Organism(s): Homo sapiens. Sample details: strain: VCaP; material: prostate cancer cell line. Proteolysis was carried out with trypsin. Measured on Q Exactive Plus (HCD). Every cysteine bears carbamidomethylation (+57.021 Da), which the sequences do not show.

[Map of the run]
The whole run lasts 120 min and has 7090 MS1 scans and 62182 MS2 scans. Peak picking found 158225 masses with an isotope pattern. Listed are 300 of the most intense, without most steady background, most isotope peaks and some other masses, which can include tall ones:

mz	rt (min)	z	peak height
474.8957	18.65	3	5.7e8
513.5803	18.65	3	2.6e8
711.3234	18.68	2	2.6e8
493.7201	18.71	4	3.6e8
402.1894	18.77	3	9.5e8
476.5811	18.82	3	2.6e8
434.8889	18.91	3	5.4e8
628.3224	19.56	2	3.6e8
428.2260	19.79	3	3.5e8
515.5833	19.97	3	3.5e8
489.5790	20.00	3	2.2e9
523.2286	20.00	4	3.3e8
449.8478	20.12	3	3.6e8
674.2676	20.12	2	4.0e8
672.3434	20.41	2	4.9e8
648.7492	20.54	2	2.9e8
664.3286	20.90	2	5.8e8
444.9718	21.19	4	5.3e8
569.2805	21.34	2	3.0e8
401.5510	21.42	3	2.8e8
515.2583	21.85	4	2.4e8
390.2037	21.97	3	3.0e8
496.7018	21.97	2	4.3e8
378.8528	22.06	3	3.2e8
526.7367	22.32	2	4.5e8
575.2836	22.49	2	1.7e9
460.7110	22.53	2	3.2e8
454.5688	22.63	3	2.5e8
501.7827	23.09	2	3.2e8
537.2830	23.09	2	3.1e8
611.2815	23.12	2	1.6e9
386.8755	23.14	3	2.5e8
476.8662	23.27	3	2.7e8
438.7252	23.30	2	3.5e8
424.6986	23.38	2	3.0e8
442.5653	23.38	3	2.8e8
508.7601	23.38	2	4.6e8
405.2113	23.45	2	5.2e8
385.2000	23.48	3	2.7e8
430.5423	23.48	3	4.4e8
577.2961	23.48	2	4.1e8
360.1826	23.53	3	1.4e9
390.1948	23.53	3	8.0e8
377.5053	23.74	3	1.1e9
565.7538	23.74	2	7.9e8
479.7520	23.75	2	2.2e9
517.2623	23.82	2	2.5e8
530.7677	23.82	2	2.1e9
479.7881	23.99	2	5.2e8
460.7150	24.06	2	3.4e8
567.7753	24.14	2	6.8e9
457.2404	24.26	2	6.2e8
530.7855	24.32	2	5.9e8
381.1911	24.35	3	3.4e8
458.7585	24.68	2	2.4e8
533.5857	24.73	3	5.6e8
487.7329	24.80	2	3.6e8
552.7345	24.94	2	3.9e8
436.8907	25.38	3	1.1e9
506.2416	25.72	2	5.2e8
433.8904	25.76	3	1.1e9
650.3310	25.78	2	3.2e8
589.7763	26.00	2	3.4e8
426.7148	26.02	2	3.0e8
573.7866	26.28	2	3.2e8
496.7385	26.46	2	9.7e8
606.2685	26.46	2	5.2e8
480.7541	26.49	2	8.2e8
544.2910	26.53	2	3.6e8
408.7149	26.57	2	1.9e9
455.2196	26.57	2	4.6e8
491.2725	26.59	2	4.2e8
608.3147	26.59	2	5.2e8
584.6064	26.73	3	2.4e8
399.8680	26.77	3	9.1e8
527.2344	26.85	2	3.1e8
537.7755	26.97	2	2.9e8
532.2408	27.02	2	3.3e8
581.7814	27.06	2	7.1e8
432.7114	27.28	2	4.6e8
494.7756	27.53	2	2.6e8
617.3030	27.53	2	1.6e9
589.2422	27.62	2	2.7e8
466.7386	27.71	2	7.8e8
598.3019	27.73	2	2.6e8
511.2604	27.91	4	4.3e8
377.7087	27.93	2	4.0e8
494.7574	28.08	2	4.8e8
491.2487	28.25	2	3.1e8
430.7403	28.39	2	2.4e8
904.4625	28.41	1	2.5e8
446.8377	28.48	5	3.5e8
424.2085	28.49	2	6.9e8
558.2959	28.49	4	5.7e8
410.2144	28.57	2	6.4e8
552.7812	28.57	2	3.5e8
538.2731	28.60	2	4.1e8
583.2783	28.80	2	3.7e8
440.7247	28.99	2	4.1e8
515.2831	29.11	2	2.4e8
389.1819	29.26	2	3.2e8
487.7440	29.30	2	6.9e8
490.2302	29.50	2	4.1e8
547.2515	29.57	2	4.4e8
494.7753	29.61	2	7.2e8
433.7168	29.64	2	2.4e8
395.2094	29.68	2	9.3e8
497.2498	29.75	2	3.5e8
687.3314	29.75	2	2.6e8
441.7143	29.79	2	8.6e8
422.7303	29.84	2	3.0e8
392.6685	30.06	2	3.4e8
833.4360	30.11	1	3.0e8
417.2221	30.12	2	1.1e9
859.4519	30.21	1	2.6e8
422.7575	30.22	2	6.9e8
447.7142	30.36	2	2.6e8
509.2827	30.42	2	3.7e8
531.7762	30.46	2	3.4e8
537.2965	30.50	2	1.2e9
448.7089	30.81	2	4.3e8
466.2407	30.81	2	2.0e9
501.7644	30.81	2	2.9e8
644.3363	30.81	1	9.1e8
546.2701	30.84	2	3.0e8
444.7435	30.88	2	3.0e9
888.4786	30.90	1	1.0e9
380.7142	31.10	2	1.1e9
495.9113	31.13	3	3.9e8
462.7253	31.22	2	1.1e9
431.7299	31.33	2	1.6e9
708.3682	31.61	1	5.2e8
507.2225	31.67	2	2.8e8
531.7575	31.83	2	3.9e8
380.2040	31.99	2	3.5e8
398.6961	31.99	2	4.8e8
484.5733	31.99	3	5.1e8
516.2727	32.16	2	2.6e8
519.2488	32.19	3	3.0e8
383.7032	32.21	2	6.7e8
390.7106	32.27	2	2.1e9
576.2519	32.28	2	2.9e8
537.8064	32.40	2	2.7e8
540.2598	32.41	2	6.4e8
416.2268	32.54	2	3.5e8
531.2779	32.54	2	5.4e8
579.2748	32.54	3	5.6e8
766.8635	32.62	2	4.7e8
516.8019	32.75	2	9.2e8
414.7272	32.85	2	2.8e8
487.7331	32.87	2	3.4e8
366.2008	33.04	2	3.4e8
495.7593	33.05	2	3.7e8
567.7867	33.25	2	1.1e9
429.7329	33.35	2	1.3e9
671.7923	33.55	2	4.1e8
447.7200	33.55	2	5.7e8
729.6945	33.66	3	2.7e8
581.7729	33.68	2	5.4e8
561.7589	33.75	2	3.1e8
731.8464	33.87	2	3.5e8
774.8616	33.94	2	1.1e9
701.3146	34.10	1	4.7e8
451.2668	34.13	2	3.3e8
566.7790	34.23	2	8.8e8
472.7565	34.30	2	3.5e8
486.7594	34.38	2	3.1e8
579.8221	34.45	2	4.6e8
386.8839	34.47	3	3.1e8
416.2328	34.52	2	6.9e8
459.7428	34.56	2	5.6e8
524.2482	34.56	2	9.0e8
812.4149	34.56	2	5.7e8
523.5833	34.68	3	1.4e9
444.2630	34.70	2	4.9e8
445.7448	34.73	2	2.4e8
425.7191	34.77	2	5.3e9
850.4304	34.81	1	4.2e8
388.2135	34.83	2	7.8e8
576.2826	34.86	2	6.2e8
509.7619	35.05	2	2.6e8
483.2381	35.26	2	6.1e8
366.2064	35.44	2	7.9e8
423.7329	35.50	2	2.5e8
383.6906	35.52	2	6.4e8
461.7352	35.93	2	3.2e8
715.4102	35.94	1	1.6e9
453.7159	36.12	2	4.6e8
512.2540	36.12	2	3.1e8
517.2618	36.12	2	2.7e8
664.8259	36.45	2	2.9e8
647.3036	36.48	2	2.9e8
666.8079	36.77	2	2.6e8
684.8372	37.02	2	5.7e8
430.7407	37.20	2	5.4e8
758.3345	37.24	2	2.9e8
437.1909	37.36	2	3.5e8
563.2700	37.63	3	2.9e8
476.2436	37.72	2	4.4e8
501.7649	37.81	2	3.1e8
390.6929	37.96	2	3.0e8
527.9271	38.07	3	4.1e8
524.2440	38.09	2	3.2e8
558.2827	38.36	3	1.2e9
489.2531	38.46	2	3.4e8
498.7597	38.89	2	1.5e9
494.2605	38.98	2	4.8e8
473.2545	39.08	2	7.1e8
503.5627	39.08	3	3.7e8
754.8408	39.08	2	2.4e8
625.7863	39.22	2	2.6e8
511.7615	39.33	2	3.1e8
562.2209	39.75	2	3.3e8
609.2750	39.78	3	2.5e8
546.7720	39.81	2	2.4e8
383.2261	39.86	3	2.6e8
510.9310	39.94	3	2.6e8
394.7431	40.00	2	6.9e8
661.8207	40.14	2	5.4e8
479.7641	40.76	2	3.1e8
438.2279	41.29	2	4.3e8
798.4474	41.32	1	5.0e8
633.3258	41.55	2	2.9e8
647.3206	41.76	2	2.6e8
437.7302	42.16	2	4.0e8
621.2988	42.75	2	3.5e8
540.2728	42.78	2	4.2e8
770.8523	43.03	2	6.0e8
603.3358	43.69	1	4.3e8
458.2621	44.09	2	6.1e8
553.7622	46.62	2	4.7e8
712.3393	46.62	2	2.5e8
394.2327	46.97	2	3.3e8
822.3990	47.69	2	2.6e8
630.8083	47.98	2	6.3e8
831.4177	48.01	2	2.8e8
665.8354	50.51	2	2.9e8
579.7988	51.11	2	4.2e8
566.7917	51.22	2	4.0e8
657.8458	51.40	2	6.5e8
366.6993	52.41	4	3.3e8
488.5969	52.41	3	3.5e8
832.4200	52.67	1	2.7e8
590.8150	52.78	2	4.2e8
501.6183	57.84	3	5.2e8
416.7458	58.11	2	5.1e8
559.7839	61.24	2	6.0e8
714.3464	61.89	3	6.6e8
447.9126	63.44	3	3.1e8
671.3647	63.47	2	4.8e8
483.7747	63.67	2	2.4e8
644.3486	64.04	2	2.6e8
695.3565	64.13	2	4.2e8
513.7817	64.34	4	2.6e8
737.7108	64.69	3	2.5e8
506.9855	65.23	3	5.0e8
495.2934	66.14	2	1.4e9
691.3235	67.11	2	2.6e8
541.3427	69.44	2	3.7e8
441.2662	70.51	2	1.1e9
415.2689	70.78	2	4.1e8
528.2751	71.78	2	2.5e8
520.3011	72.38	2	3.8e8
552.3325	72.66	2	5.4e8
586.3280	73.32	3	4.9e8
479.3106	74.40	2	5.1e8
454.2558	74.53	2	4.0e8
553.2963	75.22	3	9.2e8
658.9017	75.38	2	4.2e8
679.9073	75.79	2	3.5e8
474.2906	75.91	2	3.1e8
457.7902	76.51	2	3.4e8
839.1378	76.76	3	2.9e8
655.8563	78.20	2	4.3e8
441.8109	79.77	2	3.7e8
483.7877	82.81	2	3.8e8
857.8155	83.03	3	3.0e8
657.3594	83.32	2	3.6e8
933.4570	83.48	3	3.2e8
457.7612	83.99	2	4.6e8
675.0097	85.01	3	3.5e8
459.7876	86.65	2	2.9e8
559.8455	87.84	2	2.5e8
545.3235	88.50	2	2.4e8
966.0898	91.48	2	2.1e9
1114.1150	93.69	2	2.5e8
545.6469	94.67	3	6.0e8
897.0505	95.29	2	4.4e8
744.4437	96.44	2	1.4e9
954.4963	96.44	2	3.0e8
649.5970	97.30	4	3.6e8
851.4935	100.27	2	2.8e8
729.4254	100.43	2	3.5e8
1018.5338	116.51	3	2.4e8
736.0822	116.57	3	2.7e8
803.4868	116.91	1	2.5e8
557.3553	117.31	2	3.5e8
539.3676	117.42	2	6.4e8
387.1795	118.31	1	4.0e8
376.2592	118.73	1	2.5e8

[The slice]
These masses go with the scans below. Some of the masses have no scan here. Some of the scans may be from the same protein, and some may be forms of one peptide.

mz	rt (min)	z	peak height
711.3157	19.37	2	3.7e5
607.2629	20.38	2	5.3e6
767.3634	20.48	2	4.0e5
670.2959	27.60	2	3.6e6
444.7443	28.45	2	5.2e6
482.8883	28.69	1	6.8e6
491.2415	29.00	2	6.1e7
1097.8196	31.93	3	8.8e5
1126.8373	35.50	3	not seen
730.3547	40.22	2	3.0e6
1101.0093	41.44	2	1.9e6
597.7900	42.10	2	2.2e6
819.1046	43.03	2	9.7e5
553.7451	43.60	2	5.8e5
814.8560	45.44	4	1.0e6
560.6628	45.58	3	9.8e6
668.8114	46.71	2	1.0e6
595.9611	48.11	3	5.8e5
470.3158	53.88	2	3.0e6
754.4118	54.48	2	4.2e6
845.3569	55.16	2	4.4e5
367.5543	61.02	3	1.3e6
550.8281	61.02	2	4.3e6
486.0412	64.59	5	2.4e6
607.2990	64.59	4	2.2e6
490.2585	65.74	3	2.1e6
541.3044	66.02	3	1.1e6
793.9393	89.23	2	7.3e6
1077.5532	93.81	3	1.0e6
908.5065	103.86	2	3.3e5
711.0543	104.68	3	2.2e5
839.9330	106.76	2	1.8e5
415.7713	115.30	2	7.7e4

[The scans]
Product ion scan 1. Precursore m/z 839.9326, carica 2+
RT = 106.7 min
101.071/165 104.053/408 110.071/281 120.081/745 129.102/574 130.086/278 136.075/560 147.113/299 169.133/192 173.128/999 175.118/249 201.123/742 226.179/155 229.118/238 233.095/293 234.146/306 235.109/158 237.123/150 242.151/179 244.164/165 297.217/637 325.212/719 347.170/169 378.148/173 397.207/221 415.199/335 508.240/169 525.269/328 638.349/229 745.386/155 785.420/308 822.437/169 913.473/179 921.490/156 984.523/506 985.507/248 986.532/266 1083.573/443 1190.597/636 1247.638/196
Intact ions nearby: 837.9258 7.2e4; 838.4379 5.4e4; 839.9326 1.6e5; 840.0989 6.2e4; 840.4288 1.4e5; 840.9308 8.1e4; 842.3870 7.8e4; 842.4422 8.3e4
What each peak is:
147.113  y1
234.146  y2
397.207  y3
525.269  y4
638.349  y5
785.420  y6
913.473  y7
984.523  y8
1083.573  y9
201.123  b2
129.102  y1-H2O
130.086  y1-NH3
508.240  y4-NH3
415.199  b4-H2O
173.128  a2
233.095  internal MT
242.151  internal LQ
347.170  internal AQF
101.071  imm Q
104.053  imm M
120.081  imm F
136.075  imm Y
Best hit: SIMTYVAQFLQYSK
Match confidence: very strong
From: Nesprin-2 (SYNE2, Q8WXH0)

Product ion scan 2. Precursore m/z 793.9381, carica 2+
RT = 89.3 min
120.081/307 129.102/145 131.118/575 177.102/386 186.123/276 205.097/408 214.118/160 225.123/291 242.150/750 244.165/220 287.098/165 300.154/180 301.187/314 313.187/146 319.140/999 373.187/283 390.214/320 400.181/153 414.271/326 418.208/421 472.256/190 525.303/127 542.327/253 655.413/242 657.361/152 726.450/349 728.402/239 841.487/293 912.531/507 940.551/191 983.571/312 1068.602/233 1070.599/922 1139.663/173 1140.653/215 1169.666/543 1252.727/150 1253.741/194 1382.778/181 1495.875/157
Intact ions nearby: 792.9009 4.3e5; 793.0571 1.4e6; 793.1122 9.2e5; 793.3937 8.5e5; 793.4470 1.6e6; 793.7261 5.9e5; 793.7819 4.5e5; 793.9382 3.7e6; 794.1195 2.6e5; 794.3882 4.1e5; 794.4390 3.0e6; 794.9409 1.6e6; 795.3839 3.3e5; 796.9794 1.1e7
What each peak is:
244.165  y2
301.187  y3
414.271  y4
542.327  y5
655.413  y6
726.450  y7
912.531  y8
983.571  y9
1070.599  y10
1169.666  y11
1382.778  y13
205.097  b2
319.140  b3
418.208  b4
129.102  y1-H2O
525.303  y5-NH3
177.102  a2
390.214  a4
186.123  internal NV-CO
214.118  internal NV
242.150  internal LQ
313.187  internal NVV
120.081  imm F
Best hit: GFNVVSAWALQLGPK
Match confidence: very strong
From: Metalloreductase STEAP2 (STEAP2, Q8NFT2)

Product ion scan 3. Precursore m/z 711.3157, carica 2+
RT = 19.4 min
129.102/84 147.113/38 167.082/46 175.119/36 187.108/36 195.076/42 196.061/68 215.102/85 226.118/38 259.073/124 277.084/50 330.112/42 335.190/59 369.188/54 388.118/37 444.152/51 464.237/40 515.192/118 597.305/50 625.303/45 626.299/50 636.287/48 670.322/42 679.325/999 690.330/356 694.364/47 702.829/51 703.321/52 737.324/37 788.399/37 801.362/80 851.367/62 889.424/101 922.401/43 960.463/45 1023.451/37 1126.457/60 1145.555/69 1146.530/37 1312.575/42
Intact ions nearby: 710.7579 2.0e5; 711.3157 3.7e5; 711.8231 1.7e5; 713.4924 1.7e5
What each peak is:
147.113  y1
335.190  y3
464.237  y4
690.330  y6
889.424  y8
960.463  y9
1145.555  y11
277.084  b2
129.102  y1-H2O
801.362  y7-NH3
259.073  b2-H2O
330.112  b3-H2O
444.152  b4-H2O
515.192  b5-H2O
Best hit: EM(ox)ANAAQPEESTK
Match confidence: very strong
From: Zinc finger CCCH domain-containing protein 8 (ZC3H8, Q8N5P1)

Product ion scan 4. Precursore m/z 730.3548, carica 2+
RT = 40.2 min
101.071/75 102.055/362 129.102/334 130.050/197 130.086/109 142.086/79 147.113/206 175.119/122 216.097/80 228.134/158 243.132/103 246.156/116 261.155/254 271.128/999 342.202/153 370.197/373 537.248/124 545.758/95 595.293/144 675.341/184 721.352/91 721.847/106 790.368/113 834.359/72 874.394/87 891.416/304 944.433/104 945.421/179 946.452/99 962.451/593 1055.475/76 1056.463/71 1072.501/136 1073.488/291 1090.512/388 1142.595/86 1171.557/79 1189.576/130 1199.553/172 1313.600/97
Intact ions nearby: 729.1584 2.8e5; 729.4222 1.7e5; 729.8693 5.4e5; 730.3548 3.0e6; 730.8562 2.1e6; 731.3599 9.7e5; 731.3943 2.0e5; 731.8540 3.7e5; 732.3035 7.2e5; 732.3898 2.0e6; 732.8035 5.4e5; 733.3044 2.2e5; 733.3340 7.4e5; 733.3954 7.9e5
What each peak is:
147.113  y1
261.155  y2
675.341  y5
790.368  y6
891.416  y7
962.451  y8
1090.512  y9
545.758  y9²⁺
1189.576  y10
595.293  y10²⁺
142.086  b1
271.128  b2
370.197  b3
1199.553  b10
1313.600  b11
129.102  y1-H2O
130.086  y1-NH3
874.394  y7-NH3
945.421  y8-NH3
1072.501  y9-H2O
1073.488  y9-NH3
537.248  y9-NH3²⁺
243.132  a2
342.202  a3
1171.557  a10
721.352  precursor-H2O²⁺
721.847  precursor-NH3²⁺
228.134  internal VQ
101.071  imm Q
102.055  imm E
Best hit: (fo)-LEVQATDREENK
Match confidence: strong
From: DNA topoisomerase 1 (TOP1, P11387)

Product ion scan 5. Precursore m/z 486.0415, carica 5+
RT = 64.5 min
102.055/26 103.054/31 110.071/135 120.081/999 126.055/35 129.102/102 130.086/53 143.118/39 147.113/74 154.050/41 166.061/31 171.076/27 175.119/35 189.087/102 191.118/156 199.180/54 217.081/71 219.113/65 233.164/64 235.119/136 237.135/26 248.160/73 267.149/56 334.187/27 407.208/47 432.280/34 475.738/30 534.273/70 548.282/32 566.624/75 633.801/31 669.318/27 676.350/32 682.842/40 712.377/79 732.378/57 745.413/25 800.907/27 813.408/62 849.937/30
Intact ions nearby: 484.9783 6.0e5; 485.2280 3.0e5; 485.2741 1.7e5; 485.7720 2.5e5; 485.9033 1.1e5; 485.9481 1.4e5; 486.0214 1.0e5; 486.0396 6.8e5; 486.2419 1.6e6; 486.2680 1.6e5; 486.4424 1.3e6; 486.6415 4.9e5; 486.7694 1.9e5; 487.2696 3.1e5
What each peak is:
147.113  y1
248.160  y2
432.280  y4
676.350  y6
813.408  y7
407.208  y7²⁺
475.738  y8²⁺
682.842  y12²⁺
732.378  y13²⁺
800.907  y14²⁺
534.273  y14³⁺
566.624  y15³⁺
219.113  b2
129.102  y1-H2O
130.086  y1-NH3
191.118  a2
189.087  internal SE-CO
217.081  internal SE
235.119  internal PH
237.135  internal HV
334.187  internal PHV
548.282  internal PHVVD
102.055  imm E
110.071  imm H
120.081  imm F
Best hit: FASEFFPHVVDVTHHEDALTK
Match confidence: very strong
From: Metalloreductase STEAP2 (STEAP2, Q8NFT2)

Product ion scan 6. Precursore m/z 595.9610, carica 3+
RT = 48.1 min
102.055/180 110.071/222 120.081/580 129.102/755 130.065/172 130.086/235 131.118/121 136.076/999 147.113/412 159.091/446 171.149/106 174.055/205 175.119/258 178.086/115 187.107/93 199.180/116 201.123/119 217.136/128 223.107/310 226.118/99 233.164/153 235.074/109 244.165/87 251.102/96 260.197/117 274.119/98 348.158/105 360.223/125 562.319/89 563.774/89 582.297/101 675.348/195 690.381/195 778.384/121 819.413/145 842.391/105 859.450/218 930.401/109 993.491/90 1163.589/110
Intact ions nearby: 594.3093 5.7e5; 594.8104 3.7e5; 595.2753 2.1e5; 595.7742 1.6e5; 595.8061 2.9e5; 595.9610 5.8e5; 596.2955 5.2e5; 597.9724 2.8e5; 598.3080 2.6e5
What each peak is:
147.113  y1
260.197  y2
562.319  y6
690.381  y8
819.413  y9
1163.589  y12
582.297  y12²⁺
675.348  y14²⁺
251.102  b2
129.102  y1-H2O
130.086  y1-NH3
201.123  y4-NH3²⁺
223.107  a2
187.107  internal SV
274.119  internal SW
102.055  imm E
136.076  imm Y
159.091  imm W
Best hit: YSWSVTDKEGAGSSALK
Match confidence: very strong
From: Spermatid perinuclear RNA-binding protein (STRBP, Q96SI9)

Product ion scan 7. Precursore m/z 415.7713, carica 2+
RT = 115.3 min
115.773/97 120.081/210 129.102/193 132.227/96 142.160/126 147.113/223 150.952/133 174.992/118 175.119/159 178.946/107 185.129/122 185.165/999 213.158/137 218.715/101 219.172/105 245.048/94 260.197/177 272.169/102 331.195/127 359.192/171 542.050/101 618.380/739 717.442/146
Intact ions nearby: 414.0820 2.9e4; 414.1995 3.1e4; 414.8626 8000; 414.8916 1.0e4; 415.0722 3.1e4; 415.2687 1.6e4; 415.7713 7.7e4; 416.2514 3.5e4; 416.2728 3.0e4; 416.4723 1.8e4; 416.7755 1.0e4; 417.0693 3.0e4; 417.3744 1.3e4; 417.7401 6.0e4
What each peak is: nothing assigned
Best hit: unassigned

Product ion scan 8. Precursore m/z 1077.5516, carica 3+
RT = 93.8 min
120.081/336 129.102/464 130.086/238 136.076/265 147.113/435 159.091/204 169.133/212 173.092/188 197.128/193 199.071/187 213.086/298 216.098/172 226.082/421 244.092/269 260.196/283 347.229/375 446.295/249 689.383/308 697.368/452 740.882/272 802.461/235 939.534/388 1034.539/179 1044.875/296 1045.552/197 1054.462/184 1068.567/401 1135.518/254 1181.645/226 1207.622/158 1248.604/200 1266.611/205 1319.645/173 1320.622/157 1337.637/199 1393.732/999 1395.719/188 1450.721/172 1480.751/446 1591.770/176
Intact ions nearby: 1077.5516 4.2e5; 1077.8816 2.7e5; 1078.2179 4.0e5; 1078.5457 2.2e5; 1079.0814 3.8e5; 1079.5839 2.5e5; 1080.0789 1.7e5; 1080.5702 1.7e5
What each peak is:
147.113  y1
260.196  y2
347.229  y3
446.295  y4
689.383  y6
802.461  y7
939.534  y8
1068.567  y9
1181.645  y10
1393.732  y12
697.368  y12²⁺
1480.751  y13
740.882  y13²⁺
1034.539  y28³⁺
244.092  b2
1054.462  b9
1266.611  b11
1337.637  b12
1450.721  b13
129.102  y1-H2O
130.086  y1-NH3
1591.770  y14-NH3
226.082  b2-H2O
1135.518  b10-H2O
1248.604  b11-H2O
1319.645  b12-H2O
1320.622  b12-NH3
216.098  a2
173.092  internal TA
213.086  internal PD
120.081  imm F
Best hit: ENPDSFLNHVLALTAQSPDIEHLNEVSLK
Match confidence: very strong
From: Nesprin-2 (SYNE2, Q8WXH0)

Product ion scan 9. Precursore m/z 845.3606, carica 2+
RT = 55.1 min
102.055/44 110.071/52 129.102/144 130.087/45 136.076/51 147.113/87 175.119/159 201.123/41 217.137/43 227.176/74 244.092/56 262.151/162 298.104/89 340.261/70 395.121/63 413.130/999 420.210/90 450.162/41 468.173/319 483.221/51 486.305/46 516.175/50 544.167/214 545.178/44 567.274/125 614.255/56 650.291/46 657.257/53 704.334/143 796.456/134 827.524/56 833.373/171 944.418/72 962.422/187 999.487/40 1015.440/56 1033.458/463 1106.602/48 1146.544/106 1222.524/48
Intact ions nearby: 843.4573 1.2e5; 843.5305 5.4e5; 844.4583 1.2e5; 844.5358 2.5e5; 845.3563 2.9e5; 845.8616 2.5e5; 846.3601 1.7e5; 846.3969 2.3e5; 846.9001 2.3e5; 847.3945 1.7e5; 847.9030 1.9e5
What each peak is:
147.113  y1
420.210  y4
567.274  y5
704.334  y6
833.373  y7
962.422  y8
1033.458  y9
1146.544  y10
413.130  b4
544.167  b5
657.257  b6
129.102  y1-H2O
130.087  y1-NH3
944.418  y8-H2O
1015.440  y9-H2O
298.104  b3-H2O
395.121  b4-H2O
102.055  a1
516.175  a5
110.071  imm H
Best hit: EGED(-h2o)MIAEEHFGSEK
Match confidence: weak
Runners-up: E(-h2o)GEDMIAEEHFGSEK [very weak]; EGE(-h2o)DMIAEEHFGSEK [very weak]
These differ only in where the modification sits.
From: Spectrin beta chain, non-erythrocytic 1 (SPTBN1, Q01082)

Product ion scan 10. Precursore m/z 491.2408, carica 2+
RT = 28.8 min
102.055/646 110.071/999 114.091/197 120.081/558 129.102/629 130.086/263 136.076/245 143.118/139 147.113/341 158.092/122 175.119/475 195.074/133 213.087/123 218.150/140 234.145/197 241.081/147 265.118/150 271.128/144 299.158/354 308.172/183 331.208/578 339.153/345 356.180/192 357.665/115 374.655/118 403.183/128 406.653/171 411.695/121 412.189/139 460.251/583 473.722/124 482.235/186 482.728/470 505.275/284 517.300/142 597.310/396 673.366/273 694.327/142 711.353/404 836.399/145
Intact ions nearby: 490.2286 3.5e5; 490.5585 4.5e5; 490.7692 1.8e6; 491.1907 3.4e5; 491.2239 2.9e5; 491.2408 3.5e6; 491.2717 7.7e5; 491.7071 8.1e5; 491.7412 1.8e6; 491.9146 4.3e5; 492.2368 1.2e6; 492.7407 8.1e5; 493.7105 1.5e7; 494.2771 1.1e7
What each peak is:
175.119  y1
460.251  y4
597.310  y5
299.158  y5²⁺
158.092  y1-NH3
482.235  precursor-H2O²⁺
482.728  precursor-NH3²⁺
102.055  imm E
110.071  imm H
Best hit: TPEGHGEVR
Match confidence: strong
From: Spermatogenesis-associated protein 31H1 (SPATA31H1, Q68DN1)

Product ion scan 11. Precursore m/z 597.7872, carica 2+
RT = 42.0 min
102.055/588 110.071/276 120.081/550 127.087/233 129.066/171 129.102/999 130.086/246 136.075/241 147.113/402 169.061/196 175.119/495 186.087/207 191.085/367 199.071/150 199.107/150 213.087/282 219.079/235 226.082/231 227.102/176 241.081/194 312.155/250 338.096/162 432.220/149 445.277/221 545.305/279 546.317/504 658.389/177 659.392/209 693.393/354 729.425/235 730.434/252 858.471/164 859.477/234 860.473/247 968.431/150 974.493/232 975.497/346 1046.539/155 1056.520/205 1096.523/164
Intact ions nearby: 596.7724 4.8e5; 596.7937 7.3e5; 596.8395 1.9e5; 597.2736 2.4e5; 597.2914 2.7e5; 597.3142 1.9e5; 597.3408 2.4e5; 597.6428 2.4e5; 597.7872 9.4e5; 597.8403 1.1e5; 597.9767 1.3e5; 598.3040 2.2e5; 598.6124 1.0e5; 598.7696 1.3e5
What each peak is:
147.113  y1
445.277  y4
546.317  y5
693.393  y6
129.102  y1-H2O
130.086  y1-NH3
226.082  b2-H2O
102.055  a1
120.081  imm F
Best hit: ENEEFTGQLK
Match confidence: strong
From: Nesprin-2 (SYNE2, Q8WXH0)
Likely also present: M(ox)ADEAILQER, charge 2, m/z 596.29; its peaks: y1 175.119, b2 219.079, y3 432.220, y4 545.305, y5 658.389, y6 729.425, y7 858.471

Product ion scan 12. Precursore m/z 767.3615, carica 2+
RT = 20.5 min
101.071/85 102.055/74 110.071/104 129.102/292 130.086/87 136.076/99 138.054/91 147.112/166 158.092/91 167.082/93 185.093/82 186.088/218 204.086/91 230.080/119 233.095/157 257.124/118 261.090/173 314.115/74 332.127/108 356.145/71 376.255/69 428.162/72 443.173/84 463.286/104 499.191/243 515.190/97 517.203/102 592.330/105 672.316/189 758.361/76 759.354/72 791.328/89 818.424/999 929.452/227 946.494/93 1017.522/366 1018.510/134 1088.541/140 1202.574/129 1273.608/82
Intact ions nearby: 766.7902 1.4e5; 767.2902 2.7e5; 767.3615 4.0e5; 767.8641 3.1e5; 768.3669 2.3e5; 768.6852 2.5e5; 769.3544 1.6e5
What each peak is:
147.112  y1
376.255  y3
463.286  y4
592.330  y5
818.424  y7
1017.522  y9
261.090  b2
332.127  b3
517.203  b5
129.102  y1-H2O
130.086  y1-NH3
929.452  y8-NH3
314.115  b3-H2O
428.162  b4-H2O
499.191  b5-H2O
102.055  a1
233.095  a2
758.361  precursor-H2O²⁺
158.092  internal AN-CO
186.088  internal AN
257.124  internal ANA
356.145  internal PEE
443.173  internal PEES
672.316  internal PEESTK
101.071  imm Q
Best hit: EMANAAQPEESTKK
Match confidence: very strong
From: Zinc finger CCCH domain-containing protein 8 (ZC3H8, Q8N5P1)

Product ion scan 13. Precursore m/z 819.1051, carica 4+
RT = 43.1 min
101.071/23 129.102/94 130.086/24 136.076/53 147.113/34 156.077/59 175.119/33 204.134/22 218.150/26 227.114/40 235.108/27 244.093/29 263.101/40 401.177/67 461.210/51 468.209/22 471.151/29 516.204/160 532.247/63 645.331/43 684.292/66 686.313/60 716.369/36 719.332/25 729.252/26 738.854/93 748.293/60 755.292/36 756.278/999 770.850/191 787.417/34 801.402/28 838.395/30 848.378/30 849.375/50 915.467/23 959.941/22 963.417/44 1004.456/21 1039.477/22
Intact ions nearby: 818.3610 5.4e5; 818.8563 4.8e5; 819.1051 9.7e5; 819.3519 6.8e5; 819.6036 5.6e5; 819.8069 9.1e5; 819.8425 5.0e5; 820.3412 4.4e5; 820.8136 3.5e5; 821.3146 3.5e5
What each peak is:
175.119  y1
461.210  y4
532.247  y5
645.331  y6
716.369  y7
915.467  y9
838.395  y16²⁺
959.941  y18²⁺
686.313  b6
849.375  b7
963.417  b8
101.071  imm Q
136.076  imm Y
Best hit: LRGEDDYNM(ox)DENEAESETDKQAALAGNDR as its M+1 isotope
Match confidence: strong
From: Golgi membrane protein 1 (GOLM1, Q8NBJ4)

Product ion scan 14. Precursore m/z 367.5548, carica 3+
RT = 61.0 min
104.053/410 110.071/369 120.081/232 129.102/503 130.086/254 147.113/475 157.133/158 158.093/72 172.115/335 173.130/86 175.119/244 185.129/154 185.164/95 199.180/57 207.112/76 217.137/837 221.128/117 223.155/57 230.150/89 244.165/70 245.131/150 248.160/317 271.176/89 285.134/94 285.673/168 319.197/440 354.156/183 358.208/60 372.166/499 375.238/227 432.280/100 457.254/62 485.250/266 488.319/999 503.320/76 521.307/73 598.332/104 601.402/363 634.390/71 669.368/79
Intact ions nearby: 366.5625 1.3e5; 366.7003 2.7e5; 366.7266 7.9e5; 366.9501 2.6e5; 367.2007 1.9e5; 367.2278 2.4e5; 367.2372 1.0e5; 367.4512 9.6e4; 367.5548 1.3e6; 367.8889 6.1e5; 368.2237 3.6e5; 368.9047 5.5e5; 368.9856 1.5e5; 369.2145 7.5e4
What each peak is:
147.113  y1
248.160  y2
319.197  y3
432.280  y4
503.320  y5
372.166  b3
485.250  b4
598.332  b5
669.368  b6
129.102  y1-H2O
130.086  y1-NH3
230.150  y2-H2O
354.156  b3-H2O
207.112  a2
457.254  a4
110.071  imm H
120.081  imm F
Best hit: SFHILAIATK
Match confidence: very strong
From: Nucleoporin SEH1 (SEH1L, Q96EE3)

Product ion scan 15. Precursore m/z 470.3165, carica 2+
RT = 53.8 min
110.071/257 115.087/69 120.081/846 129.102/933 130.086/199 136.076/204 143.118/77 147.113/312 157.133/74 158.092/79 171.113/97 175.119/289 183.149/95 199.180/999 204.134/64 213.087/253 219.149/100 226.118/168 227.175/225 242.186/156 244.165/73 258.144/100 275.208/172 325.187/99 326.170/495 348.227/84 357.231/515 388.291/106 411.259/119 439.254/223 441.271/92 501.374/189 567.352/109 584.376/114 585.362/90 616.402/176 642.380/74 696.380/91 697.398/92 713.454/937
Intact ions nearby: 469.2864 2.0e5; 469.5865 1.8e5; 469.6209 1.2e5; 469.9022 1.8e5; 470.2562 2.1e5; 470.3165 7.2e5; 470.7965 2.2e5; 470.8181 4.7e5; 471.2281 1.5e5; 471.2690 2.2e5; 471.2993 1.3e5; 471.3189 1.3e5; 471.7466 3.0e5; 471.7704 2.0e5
What each peak is:
147.113  y1
275.208  y2
388.291  y3
501.374  y4
616.402  y5
713.454  y6
357.231  y6²⁺
227.175  b2
439.254  b4
129.102  y1-H2O
130.086  y1-NH3
348.227  y6-H2O²⁺
199.180  a2
411.259  a4
213.087  internal PD
242.186  internal LK
326.170  internal LPD
567.352  internal PDILK
Best hit: ILPDILKK
Match confidence: very strong
From: Cystathionine beta-synthase (CBS, P35520)

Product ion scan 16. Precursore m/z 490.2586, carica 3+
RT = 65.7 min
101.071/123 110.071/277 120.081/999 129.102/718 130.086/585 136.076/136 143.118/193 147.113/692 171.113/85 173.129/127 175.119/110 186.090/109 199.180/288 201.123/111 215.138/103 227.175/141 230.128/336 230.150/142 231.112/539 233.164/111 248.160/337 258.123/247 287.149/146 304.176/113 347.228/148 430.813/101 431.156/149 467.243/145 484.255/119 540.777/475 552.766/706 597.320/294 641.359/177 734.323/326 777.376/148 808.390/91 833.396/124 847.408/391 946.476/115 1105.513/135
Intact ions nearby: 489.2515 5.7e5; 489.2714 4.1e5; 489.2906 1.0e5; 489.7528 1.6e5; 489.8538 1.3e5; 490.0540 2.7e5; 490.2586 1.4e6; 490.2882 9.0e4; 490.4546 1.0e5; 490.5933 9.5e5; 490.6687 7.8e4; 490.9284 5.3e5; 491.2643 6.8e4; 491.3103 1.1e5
What each peak is:
147.113  y1
248.160  y2
347.228  y3
777.376  y6
467.243  y7²⁺
540.777  y8²⁺
597.320  y9²⁺
129.102  y1-H2O
130.086  y1-NH3
230.150  y2-H2O
258.123  b2-H2O
1105.513  b8-NH3
552.766  b8-H2O²⁺
101.071  a1
484.255  precursor-H2O³⁺
173.129  internal VT-CO
201.123  internal VT
304.176  internal FR
431.156  internal PW(diox)D
120.081  imm F
Best hit: QFLFRPW(diox)DVTK
Match confidence: strong
From: Ubiquitin-like modifier-activating enzyme 1 (UBA1, P22314)

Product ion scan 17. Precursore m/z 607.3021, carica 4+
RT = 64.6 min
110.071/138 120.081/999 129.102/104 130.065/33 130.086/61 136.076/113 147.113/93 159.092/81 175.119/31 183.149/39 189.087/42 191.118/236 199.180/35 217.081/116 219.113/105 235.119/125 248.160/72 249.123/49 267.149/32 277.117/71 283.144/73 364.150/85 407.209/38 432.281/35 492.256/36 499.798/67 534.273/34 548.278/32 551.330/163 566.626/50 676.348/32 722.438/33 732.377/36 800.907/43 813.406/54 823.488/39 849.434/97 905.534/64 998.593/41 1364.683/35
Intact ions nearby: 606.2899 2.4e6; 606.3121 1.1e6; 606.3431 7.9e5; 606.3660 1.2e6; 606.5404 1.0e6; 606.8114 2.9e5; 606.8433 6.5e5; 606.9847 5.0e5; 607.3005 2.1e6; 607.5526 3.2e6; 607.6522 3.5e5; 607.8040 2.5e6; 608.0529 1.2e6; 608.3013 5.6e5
The same neutral mass as scan 5, at another charge and at about the same time. Recurring here: that scan's y4, y6, y7, y7²⁺, y13²⁺, y14²⁺, y14³⁺ and y15³⁺.
What each peak is:
147.113  y1
248.160  y2
432.281  y4
676.348  y6
813.406  y7
407.209  y7²⁺
1364.683  y12
732.377  y13²⁺
800.907  y14²⁺
534.273  y14³⁺
849.434  y15²⁺
566.626  y15³⁺
219.113  b2
129.102  y1-H2O
130.086  y1-NH3
191.118  a2
189.087  internal SE-CO
217.081  internal SE
235.119  internal PH
249.123  internal EF-CO
277.117  internal EF
364.150  internal SEF
548.278  internal PHVVD
110.071  imm H
120.081  imm F
Best hit: FASEFFPHVVDVTHHEDALTK
Match confidence: very strong
From: Metalloreductase STEAP2 (STEAP2, Q8NFT2)

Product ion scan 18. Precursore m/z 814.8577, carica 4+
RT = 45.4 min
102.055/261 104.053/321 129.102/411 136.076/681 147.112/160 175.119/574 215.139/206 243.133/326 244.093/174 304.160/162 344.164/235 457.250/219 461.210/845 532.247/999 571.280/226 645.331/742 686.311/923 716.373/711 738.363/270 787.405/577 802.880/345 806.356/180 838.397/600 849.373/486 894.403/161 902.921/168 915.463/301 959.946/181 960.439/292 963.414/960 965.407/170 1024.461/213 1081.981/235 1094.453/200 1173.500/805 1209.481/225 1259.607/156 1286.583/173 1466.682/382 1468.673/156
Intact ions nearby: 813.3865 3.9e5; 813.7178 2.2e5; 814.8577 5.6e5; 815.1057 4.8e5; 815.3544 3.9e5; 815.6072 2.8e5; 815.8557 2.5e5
What each peak is:
175.119  y1
461.210  y4
532.247  y5
645.331  y6
716.373  y7
787.405  y8
915.463  y9
738.363  y14²⁺
802.880  y15²⁺
838.397  y16²⁺
902.921  y17²⁺
959.946  y18²⁺
1024.461  y19²⁺
1081.981  y20²⁺
571.280  b5
686.311  b6
849.373  b7
963.414  b8
1094.453  b9
1209.481  b10
894.403  y17-NH3²⁺
244.093  internal EN
102.055  imm E
104.053  imm M
136.076  imm Y
Best hit: LRGEDDYNMDENEAESETDKQAALAGNDR
Match confidence: very strong
From: Golgi membrane protein 1 (GOLM1, Q8NBJ4)

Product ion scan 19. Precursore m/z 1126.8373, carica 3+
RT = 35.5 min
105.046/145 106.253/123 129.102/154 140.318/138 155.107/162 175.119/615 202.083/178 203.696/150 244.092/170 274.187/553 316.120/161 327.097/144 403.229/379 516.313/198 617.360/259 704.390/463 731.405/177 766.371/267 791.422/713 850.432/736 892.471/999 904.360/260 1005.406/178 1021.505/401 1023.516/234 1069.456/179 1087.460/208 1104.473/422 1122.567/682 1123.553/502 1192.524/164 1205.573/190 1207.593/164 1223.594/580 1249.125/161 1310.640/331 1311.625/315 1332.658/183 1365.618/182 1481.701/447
What each peak is:
175.119  y1
274.187  y2
403.229  y3
516.313  y4
617.360  y5
704.390  y6
791.422  y7
892.471  y8
1021.505  y9
1122.567  y10
1223.594  y11
1310.640  y12
1481.701  y14
904.360  b8
1005.406  b9
1104.473  b10
1087.460  b10-NH3
202.083  internal SN
244.092  internal NE
Best hit: SDNESKNETVSSNSSNNTGNSTTETSSTLEVR as its M+2 isotope
Match confidence: strong
From: Spermatid perinuclear RNA-binding protein (STRBP, Q96SI9)

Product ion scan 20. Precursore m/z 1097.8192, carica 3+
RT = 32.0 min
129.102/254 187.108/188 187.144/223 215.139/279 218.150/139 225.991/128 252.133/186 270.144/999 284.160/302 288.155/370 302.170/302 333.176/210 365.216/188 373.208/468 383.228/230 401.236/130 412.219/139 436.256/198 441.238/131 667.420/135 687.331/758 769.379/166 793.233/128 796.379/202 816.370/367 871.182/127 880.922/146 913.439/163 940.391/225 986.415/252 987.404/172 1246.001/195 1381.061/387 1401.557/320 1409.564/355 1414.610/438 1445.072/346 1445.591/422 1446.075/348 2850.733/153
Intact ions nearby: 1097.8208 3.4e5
What each peak is:
218.150  y2
333.176  y3
687.331  y6
816.370  y7
1414.610  y12
1381.061  y24²⁺
1409.564  y25²⁺
187.108  b2
288.155  b3
401.236  b4
129.102  y1-H2O
270.144  b3-H2O
383.228  b4-H2O
187.144  internal TL-CO
215.139  internal TL
284.160  internal STL-H2O
302.170  internal STL
373.208  internal STLA
Best hit: VSTLAGPSSDDENEEESKPEKEDEPQEDAK as its M+2 isotope
Match confidence: moderate
Runners-up: VSTLAGPSSDDEN(deam)EEESKPEKEDEPQEDAK as its M+1 isotope [very weak]
Either deamidation, or the instrument picked a heavier isotope.
From: E3 ubiquitin-protein ligase HECTD1 (HECTD1, Q9ULT8)

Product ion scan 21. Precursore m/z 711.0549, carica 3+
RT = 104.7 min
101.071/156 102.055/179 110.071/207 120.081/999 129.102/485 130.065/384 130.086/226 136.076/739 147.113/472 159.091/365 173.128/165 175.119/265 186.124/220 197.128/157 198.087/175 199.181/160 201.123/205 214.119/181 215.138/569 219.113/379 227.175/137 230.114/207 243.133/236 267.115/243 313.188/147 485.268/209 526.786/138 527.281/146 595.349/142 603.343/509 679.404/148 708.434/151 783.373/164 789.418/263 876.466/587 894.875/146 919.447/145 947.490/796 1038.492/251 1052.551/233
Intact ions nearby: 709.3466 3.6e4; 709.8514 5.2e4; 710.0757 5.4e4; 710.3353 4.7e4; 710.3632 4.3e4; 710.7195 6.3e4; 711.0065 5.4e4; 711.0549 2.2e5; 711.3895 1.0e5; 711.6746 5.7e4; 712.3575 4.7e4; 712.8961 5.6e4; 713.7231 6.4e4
What each peak is:
147.113  y1
603.343  y5
789.418  y6
876.466  y7
947.490  y8
243.133  b2
129.102  y1-H2O
130.086  y1-NH3
485.268  y4-NH3
595.349  b5-H2O
708.434  b6-H2O
1052.551  b9-H2O
526.786  b9-H2O²⁺
527.281  b9-NH3²⁺
102.055  a1
215.138  a2
173.128  internal SL-CO
199.181  internal LI-CO
201.123  internal SL
227.175  internal LI
230.114  internal TQ
101.071  imm Q
159.091  imm W
Best hit: ELIKELEQSLASWTQNLK as its M+1 isotope
Match confidence: strong
From: Nesprin-2 (SYNE2, Q8WXH0)

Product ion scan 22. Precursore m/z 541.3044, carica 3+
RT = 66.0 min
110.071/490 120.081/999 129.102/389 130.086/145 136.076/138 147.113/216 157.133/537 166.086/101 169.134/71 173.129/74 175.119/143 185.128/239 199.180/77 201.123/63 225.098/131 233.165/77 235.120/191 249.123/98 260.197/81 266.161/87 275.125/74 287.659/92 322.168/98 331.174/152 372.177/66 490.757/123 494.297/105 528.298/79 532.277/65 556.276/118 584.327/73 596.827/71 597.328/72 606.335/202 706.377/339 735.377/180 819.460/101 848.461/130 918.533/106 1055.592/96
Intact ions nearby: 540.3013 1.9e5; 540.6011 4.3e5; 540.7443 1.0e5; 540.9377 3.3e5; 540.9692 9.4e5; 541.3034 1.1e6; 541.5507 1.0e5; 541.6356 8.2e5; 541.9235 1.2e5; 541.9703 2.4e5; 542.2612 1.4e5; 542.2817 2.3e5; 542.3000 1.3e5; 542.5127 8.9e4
What each peak is:
175.119  y1
606.335  y5
735.377  y6
848.461  y7
225.098  b2
287.659  b5²⁺
331.174  b6²⁺
322.168  b6-H2O²⁺
173.129  internal SL-CO
201.123  internal SL
110.071  imm H
120.081  imm F
Best hit: SHVLHSLLEGFVQR
Match confidence: strong
From: Helicase ARIP4 (RAD54L2, Q9Y4B4)
Likely also present: ALFPHHVIPDSFLK, charge 3, m/z 540.97; its peaks: y1 147.113, b2 185.128, y2 260.197, y4 494.297, y6 706.377, y7 819.460, y8 918.533, y9 1055.592

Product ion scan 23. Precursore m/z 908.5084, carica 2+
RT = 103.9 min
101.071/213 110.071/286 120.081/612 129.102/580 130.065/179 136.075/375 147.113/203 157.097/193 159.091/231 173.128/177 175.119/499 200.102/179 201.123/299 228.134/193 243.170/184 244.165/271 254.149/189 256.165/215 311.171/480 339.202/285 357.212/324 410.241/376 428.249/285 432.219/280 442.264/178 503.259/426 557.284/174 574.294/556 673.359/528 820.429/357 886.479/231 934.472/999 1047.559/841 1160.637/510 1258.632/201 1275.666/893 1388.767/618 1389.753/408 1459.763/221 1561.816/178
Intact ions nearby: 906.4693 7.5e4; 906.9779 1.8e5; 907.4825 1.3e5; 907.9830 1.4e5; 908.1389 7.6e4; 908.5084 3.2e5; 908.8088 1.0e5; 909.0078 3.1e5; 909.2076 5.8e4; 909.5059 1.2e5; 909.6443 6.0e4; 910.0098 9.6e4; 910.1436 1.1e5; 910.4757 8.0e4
What each peak is:
175.119  y1
432.219  y3
503.259  y4
574.294  y5
673.359  y6
820.429  y7
934.472  y8
1047.559  y9
1160.637  y10
1275.666  y11
1388.767  y12
157.097  b2
256.165  b3
357.212  b4
428.249  b5
1258.632  y11-NH3
339.202  b4-H2O
410.241  b5-H2O
129.102  a2
173.128  internal VT-CO
200.102  internal AQ
201.123  internal VT
228.134  internal LN
101.071  imm Q
120.081  imm F
Best hit: GVVTAIDLLNFVAAQER
Match confidence: very strong
From: Cystathionine beta-synthase (CBS, P35520)

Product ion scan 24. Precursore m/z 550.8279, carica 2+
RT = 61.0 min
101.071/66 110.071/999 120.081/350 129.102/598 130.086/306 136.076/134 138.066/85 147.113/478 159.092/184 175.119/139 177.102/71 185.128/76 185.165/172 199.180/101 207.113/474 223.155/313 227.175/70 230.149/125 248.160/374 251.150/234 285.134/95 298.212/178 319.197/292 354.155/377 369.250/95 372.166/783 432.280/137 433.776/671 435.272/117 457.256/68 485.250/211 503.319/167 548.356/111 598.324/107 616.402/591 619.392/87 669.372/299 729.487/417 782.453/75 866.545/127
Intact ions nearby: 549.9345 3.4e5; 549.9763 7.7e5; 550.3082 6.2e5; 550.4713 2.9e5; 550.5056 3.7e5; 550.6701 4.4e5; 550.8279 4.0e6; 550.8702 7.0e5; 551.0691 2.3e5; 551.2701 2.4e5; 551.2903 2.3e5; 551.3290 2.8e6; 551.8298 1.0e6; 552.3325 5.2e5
The same neutral mass as scan 14, at another charge and at about the same time. Shared peaks include that scan's b3, b4, b6, y1, y2, y3, y4 and y5.
What each peak is:
147.113  y1
248.160  y2
319.197  y3
432.280  y4
503.319  y5
616.402  y6
729.487  y7
866.545  y8
433.776  y8²⁺
372.166  b3
485.250  b4
669.372  b6
782.453  b7
129.102  y1-H2O
130.086  y1-NH3
230.149  y2-H2O
354.155  b3-H2O
207.113  a2
457.256  a4
185.128  internal LA
199.180  internal IL-CO
223.155  internal HI-CO
227.175  internal IL
251.150  internal HI
285.134  internal FH
298.212  internal ILA
369.250  internal LAIA
435.272  internal HILA
110.071  imm H
120.081  imm F
Best hit: SFHILAIATK
Match confidence: very strong
From: Nucleoporin SEH1 (SEH1L, Q96EE3)

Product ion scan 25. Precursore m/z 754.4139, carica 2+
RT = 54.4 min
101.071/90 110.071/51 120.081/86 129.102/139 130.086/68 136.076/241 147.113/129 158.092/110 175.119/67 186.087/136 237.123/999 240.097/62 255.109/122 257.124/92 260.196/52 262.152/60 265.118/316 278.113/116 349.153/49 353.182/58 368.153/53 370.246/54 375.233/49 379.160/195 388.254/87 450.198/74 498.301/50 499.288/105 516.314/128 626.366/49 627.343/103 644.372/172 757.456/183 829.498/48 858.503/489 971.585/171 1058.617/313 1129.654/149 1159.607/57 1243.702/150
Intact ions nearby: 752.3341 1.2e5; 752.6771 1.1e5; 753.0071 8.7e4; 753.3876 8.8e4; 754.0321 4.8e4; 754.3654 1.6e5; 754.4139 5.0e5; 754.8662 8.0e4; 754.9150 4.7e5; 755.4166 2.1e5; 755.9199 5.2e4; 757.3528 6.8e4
What each peak is:
147.113  y1
260.196  y2
388.254  y3
516.314  y4
644.372  y5
757.456  y6
858.503  y7
971.585  y8
1058.617  y9
1129.654  y10
1243.702  y11
265.118  b2
379.160  b3
450.198  b4
129.102  y1-H2O
130.086  y1-NH3
370.246  y3-H2O
498.301  y4-H2O
499.288  y4-NH3
627.343  y5-NH3
237.123  a2
158.092  internal NA-CO
186.087  internal NA
257.124  internal QQ
278.113  internal YN
101.071  imm Q
136.076  imm Y
Best hit: TYNASITLQQQLK
Match confidence: very strong
From: DNA topoisomerase 1 (TOP1, P11387)

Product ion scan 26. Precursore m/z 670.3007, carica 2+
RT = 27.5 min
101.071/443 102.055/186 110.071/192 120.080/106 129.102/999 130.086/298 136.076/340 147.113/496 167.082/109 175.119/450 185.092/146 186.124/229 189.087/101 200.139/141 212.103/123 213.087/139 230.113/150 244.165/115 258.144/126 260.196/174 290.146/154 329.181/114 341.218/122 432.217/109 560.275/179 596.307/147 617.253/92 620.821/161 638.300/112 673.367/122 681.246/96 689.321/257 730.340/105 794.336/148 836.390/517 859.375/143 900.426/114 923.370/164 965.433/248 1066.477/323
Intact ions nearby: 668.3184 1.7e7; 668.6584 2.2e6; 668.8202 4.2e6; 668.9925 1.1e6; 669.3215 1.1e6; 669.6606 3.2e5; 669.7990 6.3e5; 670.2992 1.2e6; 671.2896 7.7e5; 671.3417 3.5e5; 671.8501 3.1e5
What each peak is:
175.119  y1
432.217  y3
560.275  y4
689.321  y5
836.390  y6
965.433  y7
1066.477  y8
101.071  imm Q
102.055  imm E
120.080  imm F
Best hit: GSQTEFEQQER as its M+1 isotope
Match confidence: strong

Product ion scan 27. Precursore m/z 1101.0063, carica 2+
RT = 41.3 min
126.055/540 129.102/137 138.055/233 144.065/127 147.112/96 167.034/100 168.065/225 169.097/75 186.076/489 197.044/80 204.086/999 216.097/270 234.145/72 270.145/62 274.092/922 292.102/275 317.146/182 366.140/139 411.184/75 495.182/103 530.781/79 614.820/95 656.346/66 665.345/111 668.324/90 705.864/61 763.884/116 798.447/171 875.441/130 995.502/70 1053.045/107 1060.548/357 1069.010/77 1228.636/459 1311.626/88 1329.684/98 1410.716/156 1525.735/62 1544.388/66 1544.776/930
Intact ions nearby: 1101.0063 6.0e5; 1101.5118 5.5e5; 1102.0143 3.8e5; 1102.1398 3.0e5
What each peak is: nothing assigned
Best hit: unidentified

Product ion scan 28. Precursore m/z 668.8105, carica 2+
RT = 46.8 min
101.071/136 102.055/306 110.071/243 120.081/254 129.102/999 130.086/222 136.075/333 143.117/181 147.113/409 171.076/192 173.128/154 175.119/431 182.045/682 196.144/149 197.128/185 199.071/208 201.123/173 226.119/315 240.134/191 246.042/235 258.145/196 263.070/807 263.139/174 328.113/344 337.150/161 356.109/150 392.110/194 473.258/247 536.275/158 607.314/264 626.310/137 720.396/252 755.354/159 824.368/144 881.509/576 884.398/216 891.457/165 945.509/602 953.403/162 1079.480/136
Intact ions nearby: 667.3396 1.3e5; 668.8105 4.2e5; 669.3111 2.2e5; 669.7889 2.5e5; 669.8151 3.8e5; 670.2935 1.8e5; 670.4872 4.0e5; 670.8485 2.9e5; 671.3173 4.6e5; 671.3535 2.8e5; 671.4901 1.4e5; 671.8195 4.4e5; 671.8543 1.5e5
What each peak is:
147.113  y1
536.275  y4
607.314  y5
720.396  y6
945.509  y8
473.258  y8²⁺
263.070  b2
392.110  b3
129.102  y1-H2O
130.086  y1-NH3
881.509  y8-CH4SO
199.071  b2-CH4SO
328.113  b3-CH4SO
101.071  imm Q
102.055  imm E
Best hit: DM(ox)EPQLAEM(ox)IK
Match confidence: very strong
From: Nesprin-2 (SYNE2, Q8WXH0)

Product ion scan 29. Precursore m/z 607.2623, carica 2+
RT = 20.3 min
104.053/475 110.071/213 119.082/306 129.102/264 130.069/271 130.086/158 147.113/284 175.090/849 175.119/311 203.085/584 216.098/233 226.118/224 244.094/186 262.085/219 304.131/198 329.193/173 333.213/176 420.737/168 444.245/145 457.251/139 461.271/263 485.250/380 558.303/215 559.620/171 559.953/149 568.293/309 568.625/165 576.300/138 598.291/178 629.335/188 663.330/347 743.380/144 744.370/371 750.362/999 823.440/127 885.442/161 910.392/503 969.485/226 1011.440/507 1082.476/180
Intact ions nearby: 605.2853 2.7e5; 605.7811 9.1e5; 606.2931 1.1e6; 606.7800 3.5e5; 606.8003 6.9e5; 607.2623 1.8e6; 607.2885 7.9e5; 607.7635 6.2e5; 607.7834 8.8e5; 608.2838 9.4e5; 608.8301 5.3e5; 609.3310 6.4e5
What each peak is:
147.113  y1
333.213  y3
461.271  y4
576.300  y5
663.330  y6
750.362  y7
910.392  y8
1011.440  y9
1082.476  y10
203.085  b2
304.131  b3
129.102  y1-H2O
130.086  y1-NH3
444.245  y4-NH3
175.090  a2
216.098  internal QS
262.085  internal TC
104.053  imm M
Best hit: MATCSSDQSVK
Match confidence: very strong
From: Nucleoporin SEH1 (SEH1L, Q96EE3)
Likely also present: NEPQNATGAPGR, charge 2, m/z 606.29; its peaks: y1 175.119, b2 244.094, y3 329.193, y5 457.251, y7 629.335, y8 743.380

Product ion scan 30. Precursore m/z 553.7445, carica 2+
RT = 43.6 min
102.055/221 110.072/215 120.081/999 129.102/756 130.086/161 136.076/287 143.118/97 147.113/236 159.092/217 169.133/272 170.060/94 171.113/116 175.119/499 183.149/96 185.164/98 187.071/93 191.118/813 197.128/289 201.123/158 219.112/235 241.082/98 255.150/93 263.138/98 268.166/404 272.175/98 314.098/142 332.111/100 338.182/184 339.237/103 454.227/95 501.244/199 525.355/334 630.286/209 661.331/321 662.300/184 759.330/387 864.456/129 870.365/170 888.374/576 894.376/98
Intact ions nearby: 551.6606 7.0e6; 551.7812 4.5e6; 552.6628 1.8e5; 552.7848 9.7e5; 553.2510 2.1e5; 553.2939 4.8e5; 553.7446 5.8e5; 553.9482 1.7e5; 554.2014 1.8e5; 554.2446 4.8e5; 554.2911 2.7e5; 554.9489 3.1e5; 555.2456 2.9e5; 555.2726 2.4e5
What each peak is:
175.119  y1
338.182  y2
501.244  y3
630.286  y4
759.330  y5
888.374  y6
219.112  b2
870.365  y6-H2O
191.118  a2
102.055  imm E
120.081  imm F
136.076  imm Y
Best hit: AFEEEYYR
Match confidence: very strong
From: Metalloreductase STEAP2 (STEAP2, Q8NFT2)

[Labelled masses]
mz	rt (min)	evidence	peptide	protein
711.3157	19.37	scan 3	EM(ox)ANAAQPEESTK	ZC3H8
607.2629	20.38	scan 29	MATCSSDQSVK	SEH1L
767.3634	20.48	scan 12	EMANAAQPEESTKK	ZC3H8
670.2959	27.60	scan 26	GSQTEFEQQER as its M+1 isotope	-
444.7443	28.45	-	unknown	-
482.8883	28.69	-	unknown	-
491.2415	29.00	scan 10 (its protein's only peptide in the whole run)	TPEGHGEVR	SPATA31H1 (rests on one peptide)
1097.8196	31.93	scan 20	VSTLAGPSSDDENEEESKPEKEDEPQEDAK as its M+2 isotope (uncertain)	HECTD1
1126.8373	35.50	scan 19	SDNESKNETVSSNSSNNTGNSTTETSSTLEVR as its M+2 isotope	STRBP
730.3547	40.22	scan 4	(fo)-LEVQATDREENK	TOP1
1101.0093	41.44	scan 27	unknown	-
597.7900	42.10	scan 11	ENEEFTGQLK	SYNE2
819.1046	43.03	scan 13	LRGEDDYNM(ox)DENEAESETDKQAALAGNDR as its M+1 isotope	GOLM1
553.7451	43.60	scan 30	AFEEEYYR	STEAP2
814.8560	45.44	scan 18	LRGEDDYNMDENEAESETDKQAALAGNDR	GOLM1
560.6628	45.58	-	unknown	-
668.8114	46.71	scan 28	DM(ox)EPQLAEM(ox)IK	SYNE2
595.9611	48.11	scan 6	YSWSVTDKEGAGSSALK	STRBP
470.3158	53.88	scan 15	ILPDILKK	CBS
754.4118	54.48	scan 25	TYNASITLQQQLK	TOP1
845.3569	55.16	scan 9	EGED(-h2o)MIAEEHFGSEK (site uncertain)	SPTBN1
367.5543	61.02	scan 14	SFHILAIATK	SEH1L
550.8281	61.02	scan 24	SFHILAIATK	SEH1L
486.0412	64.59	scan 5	FASEFFPHVVDVTHHEDALTK	STEAP2
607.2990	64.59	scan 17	FASEFFPHVVDVTHHEDALTK	STEAP2
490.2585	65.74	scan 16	QFLFRPW(diox)DVTK	UBA1
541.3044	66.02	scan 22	SHVLHSLLEGFVQR	RAD54L2
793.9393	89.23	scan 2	GFNVVSAWALQLGPK	STEAP2
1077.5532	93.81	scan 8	ENPDSFLNHVLALTAQSPDIEHLNEVSLK	SYNE2
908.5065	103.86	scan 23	GVVTAIDLLNFVAAQER	CBS
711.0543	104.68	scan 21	ELIKELEQSLASWTQNLK as its M+1 isotope	SYNE2
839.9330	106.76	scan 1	SIMTYVAQFLQYSK	SYNE2
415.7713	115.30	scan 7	unknown	-

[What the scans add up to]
- Scans 1, 8, 11, 21 and 28: 5 peptides of Nesprin-2 (SYNE2, Q8WXH0). These scans cover residues 273-286, 725-734, 5529-5557, 5793-5803 and 5849-5866 of its 6885 residues.
- Scans 2, 5, 17 and 30: 3 peptides of Metalloreductase STEAP2 (STEAP2, Q8NFT2). These scans cover residues 65-85, 145-159 and 418-425 of its 490 residues.
- Scans 3 and 12: 2 peptides of Zinc finger CCCH domain-containing protein 8 (ZC3H8, Q8N5P1). These scans cover residues 102-115 of its 291 residues.
- Scans 4 and 25: 2 peptides of DNA topoisomerase 1 (TOP1, P11387). These scans cover residues 591-603 and 701-712 of its 765 residues.
- Scans 6 and 19: 2 peptides of Spermatid perinuclear RNA-binding protein (STRBP, Q96SI9). These scans cover residues 340-356 and 470-501 of its 672 residues.
- Scans 14, 24 and 29: 2 peptides of Nucleoporin SEH1 (SEH1L, Q96EE3). These scans cover residues 27-37 and 234-243 of its 360 residues.
- Scans 15 and 23: 2 peptides of Cystathionine beta-synthase (CBS, P35520). These scans cover residues 76-83 and 532-548 of its 551 residues.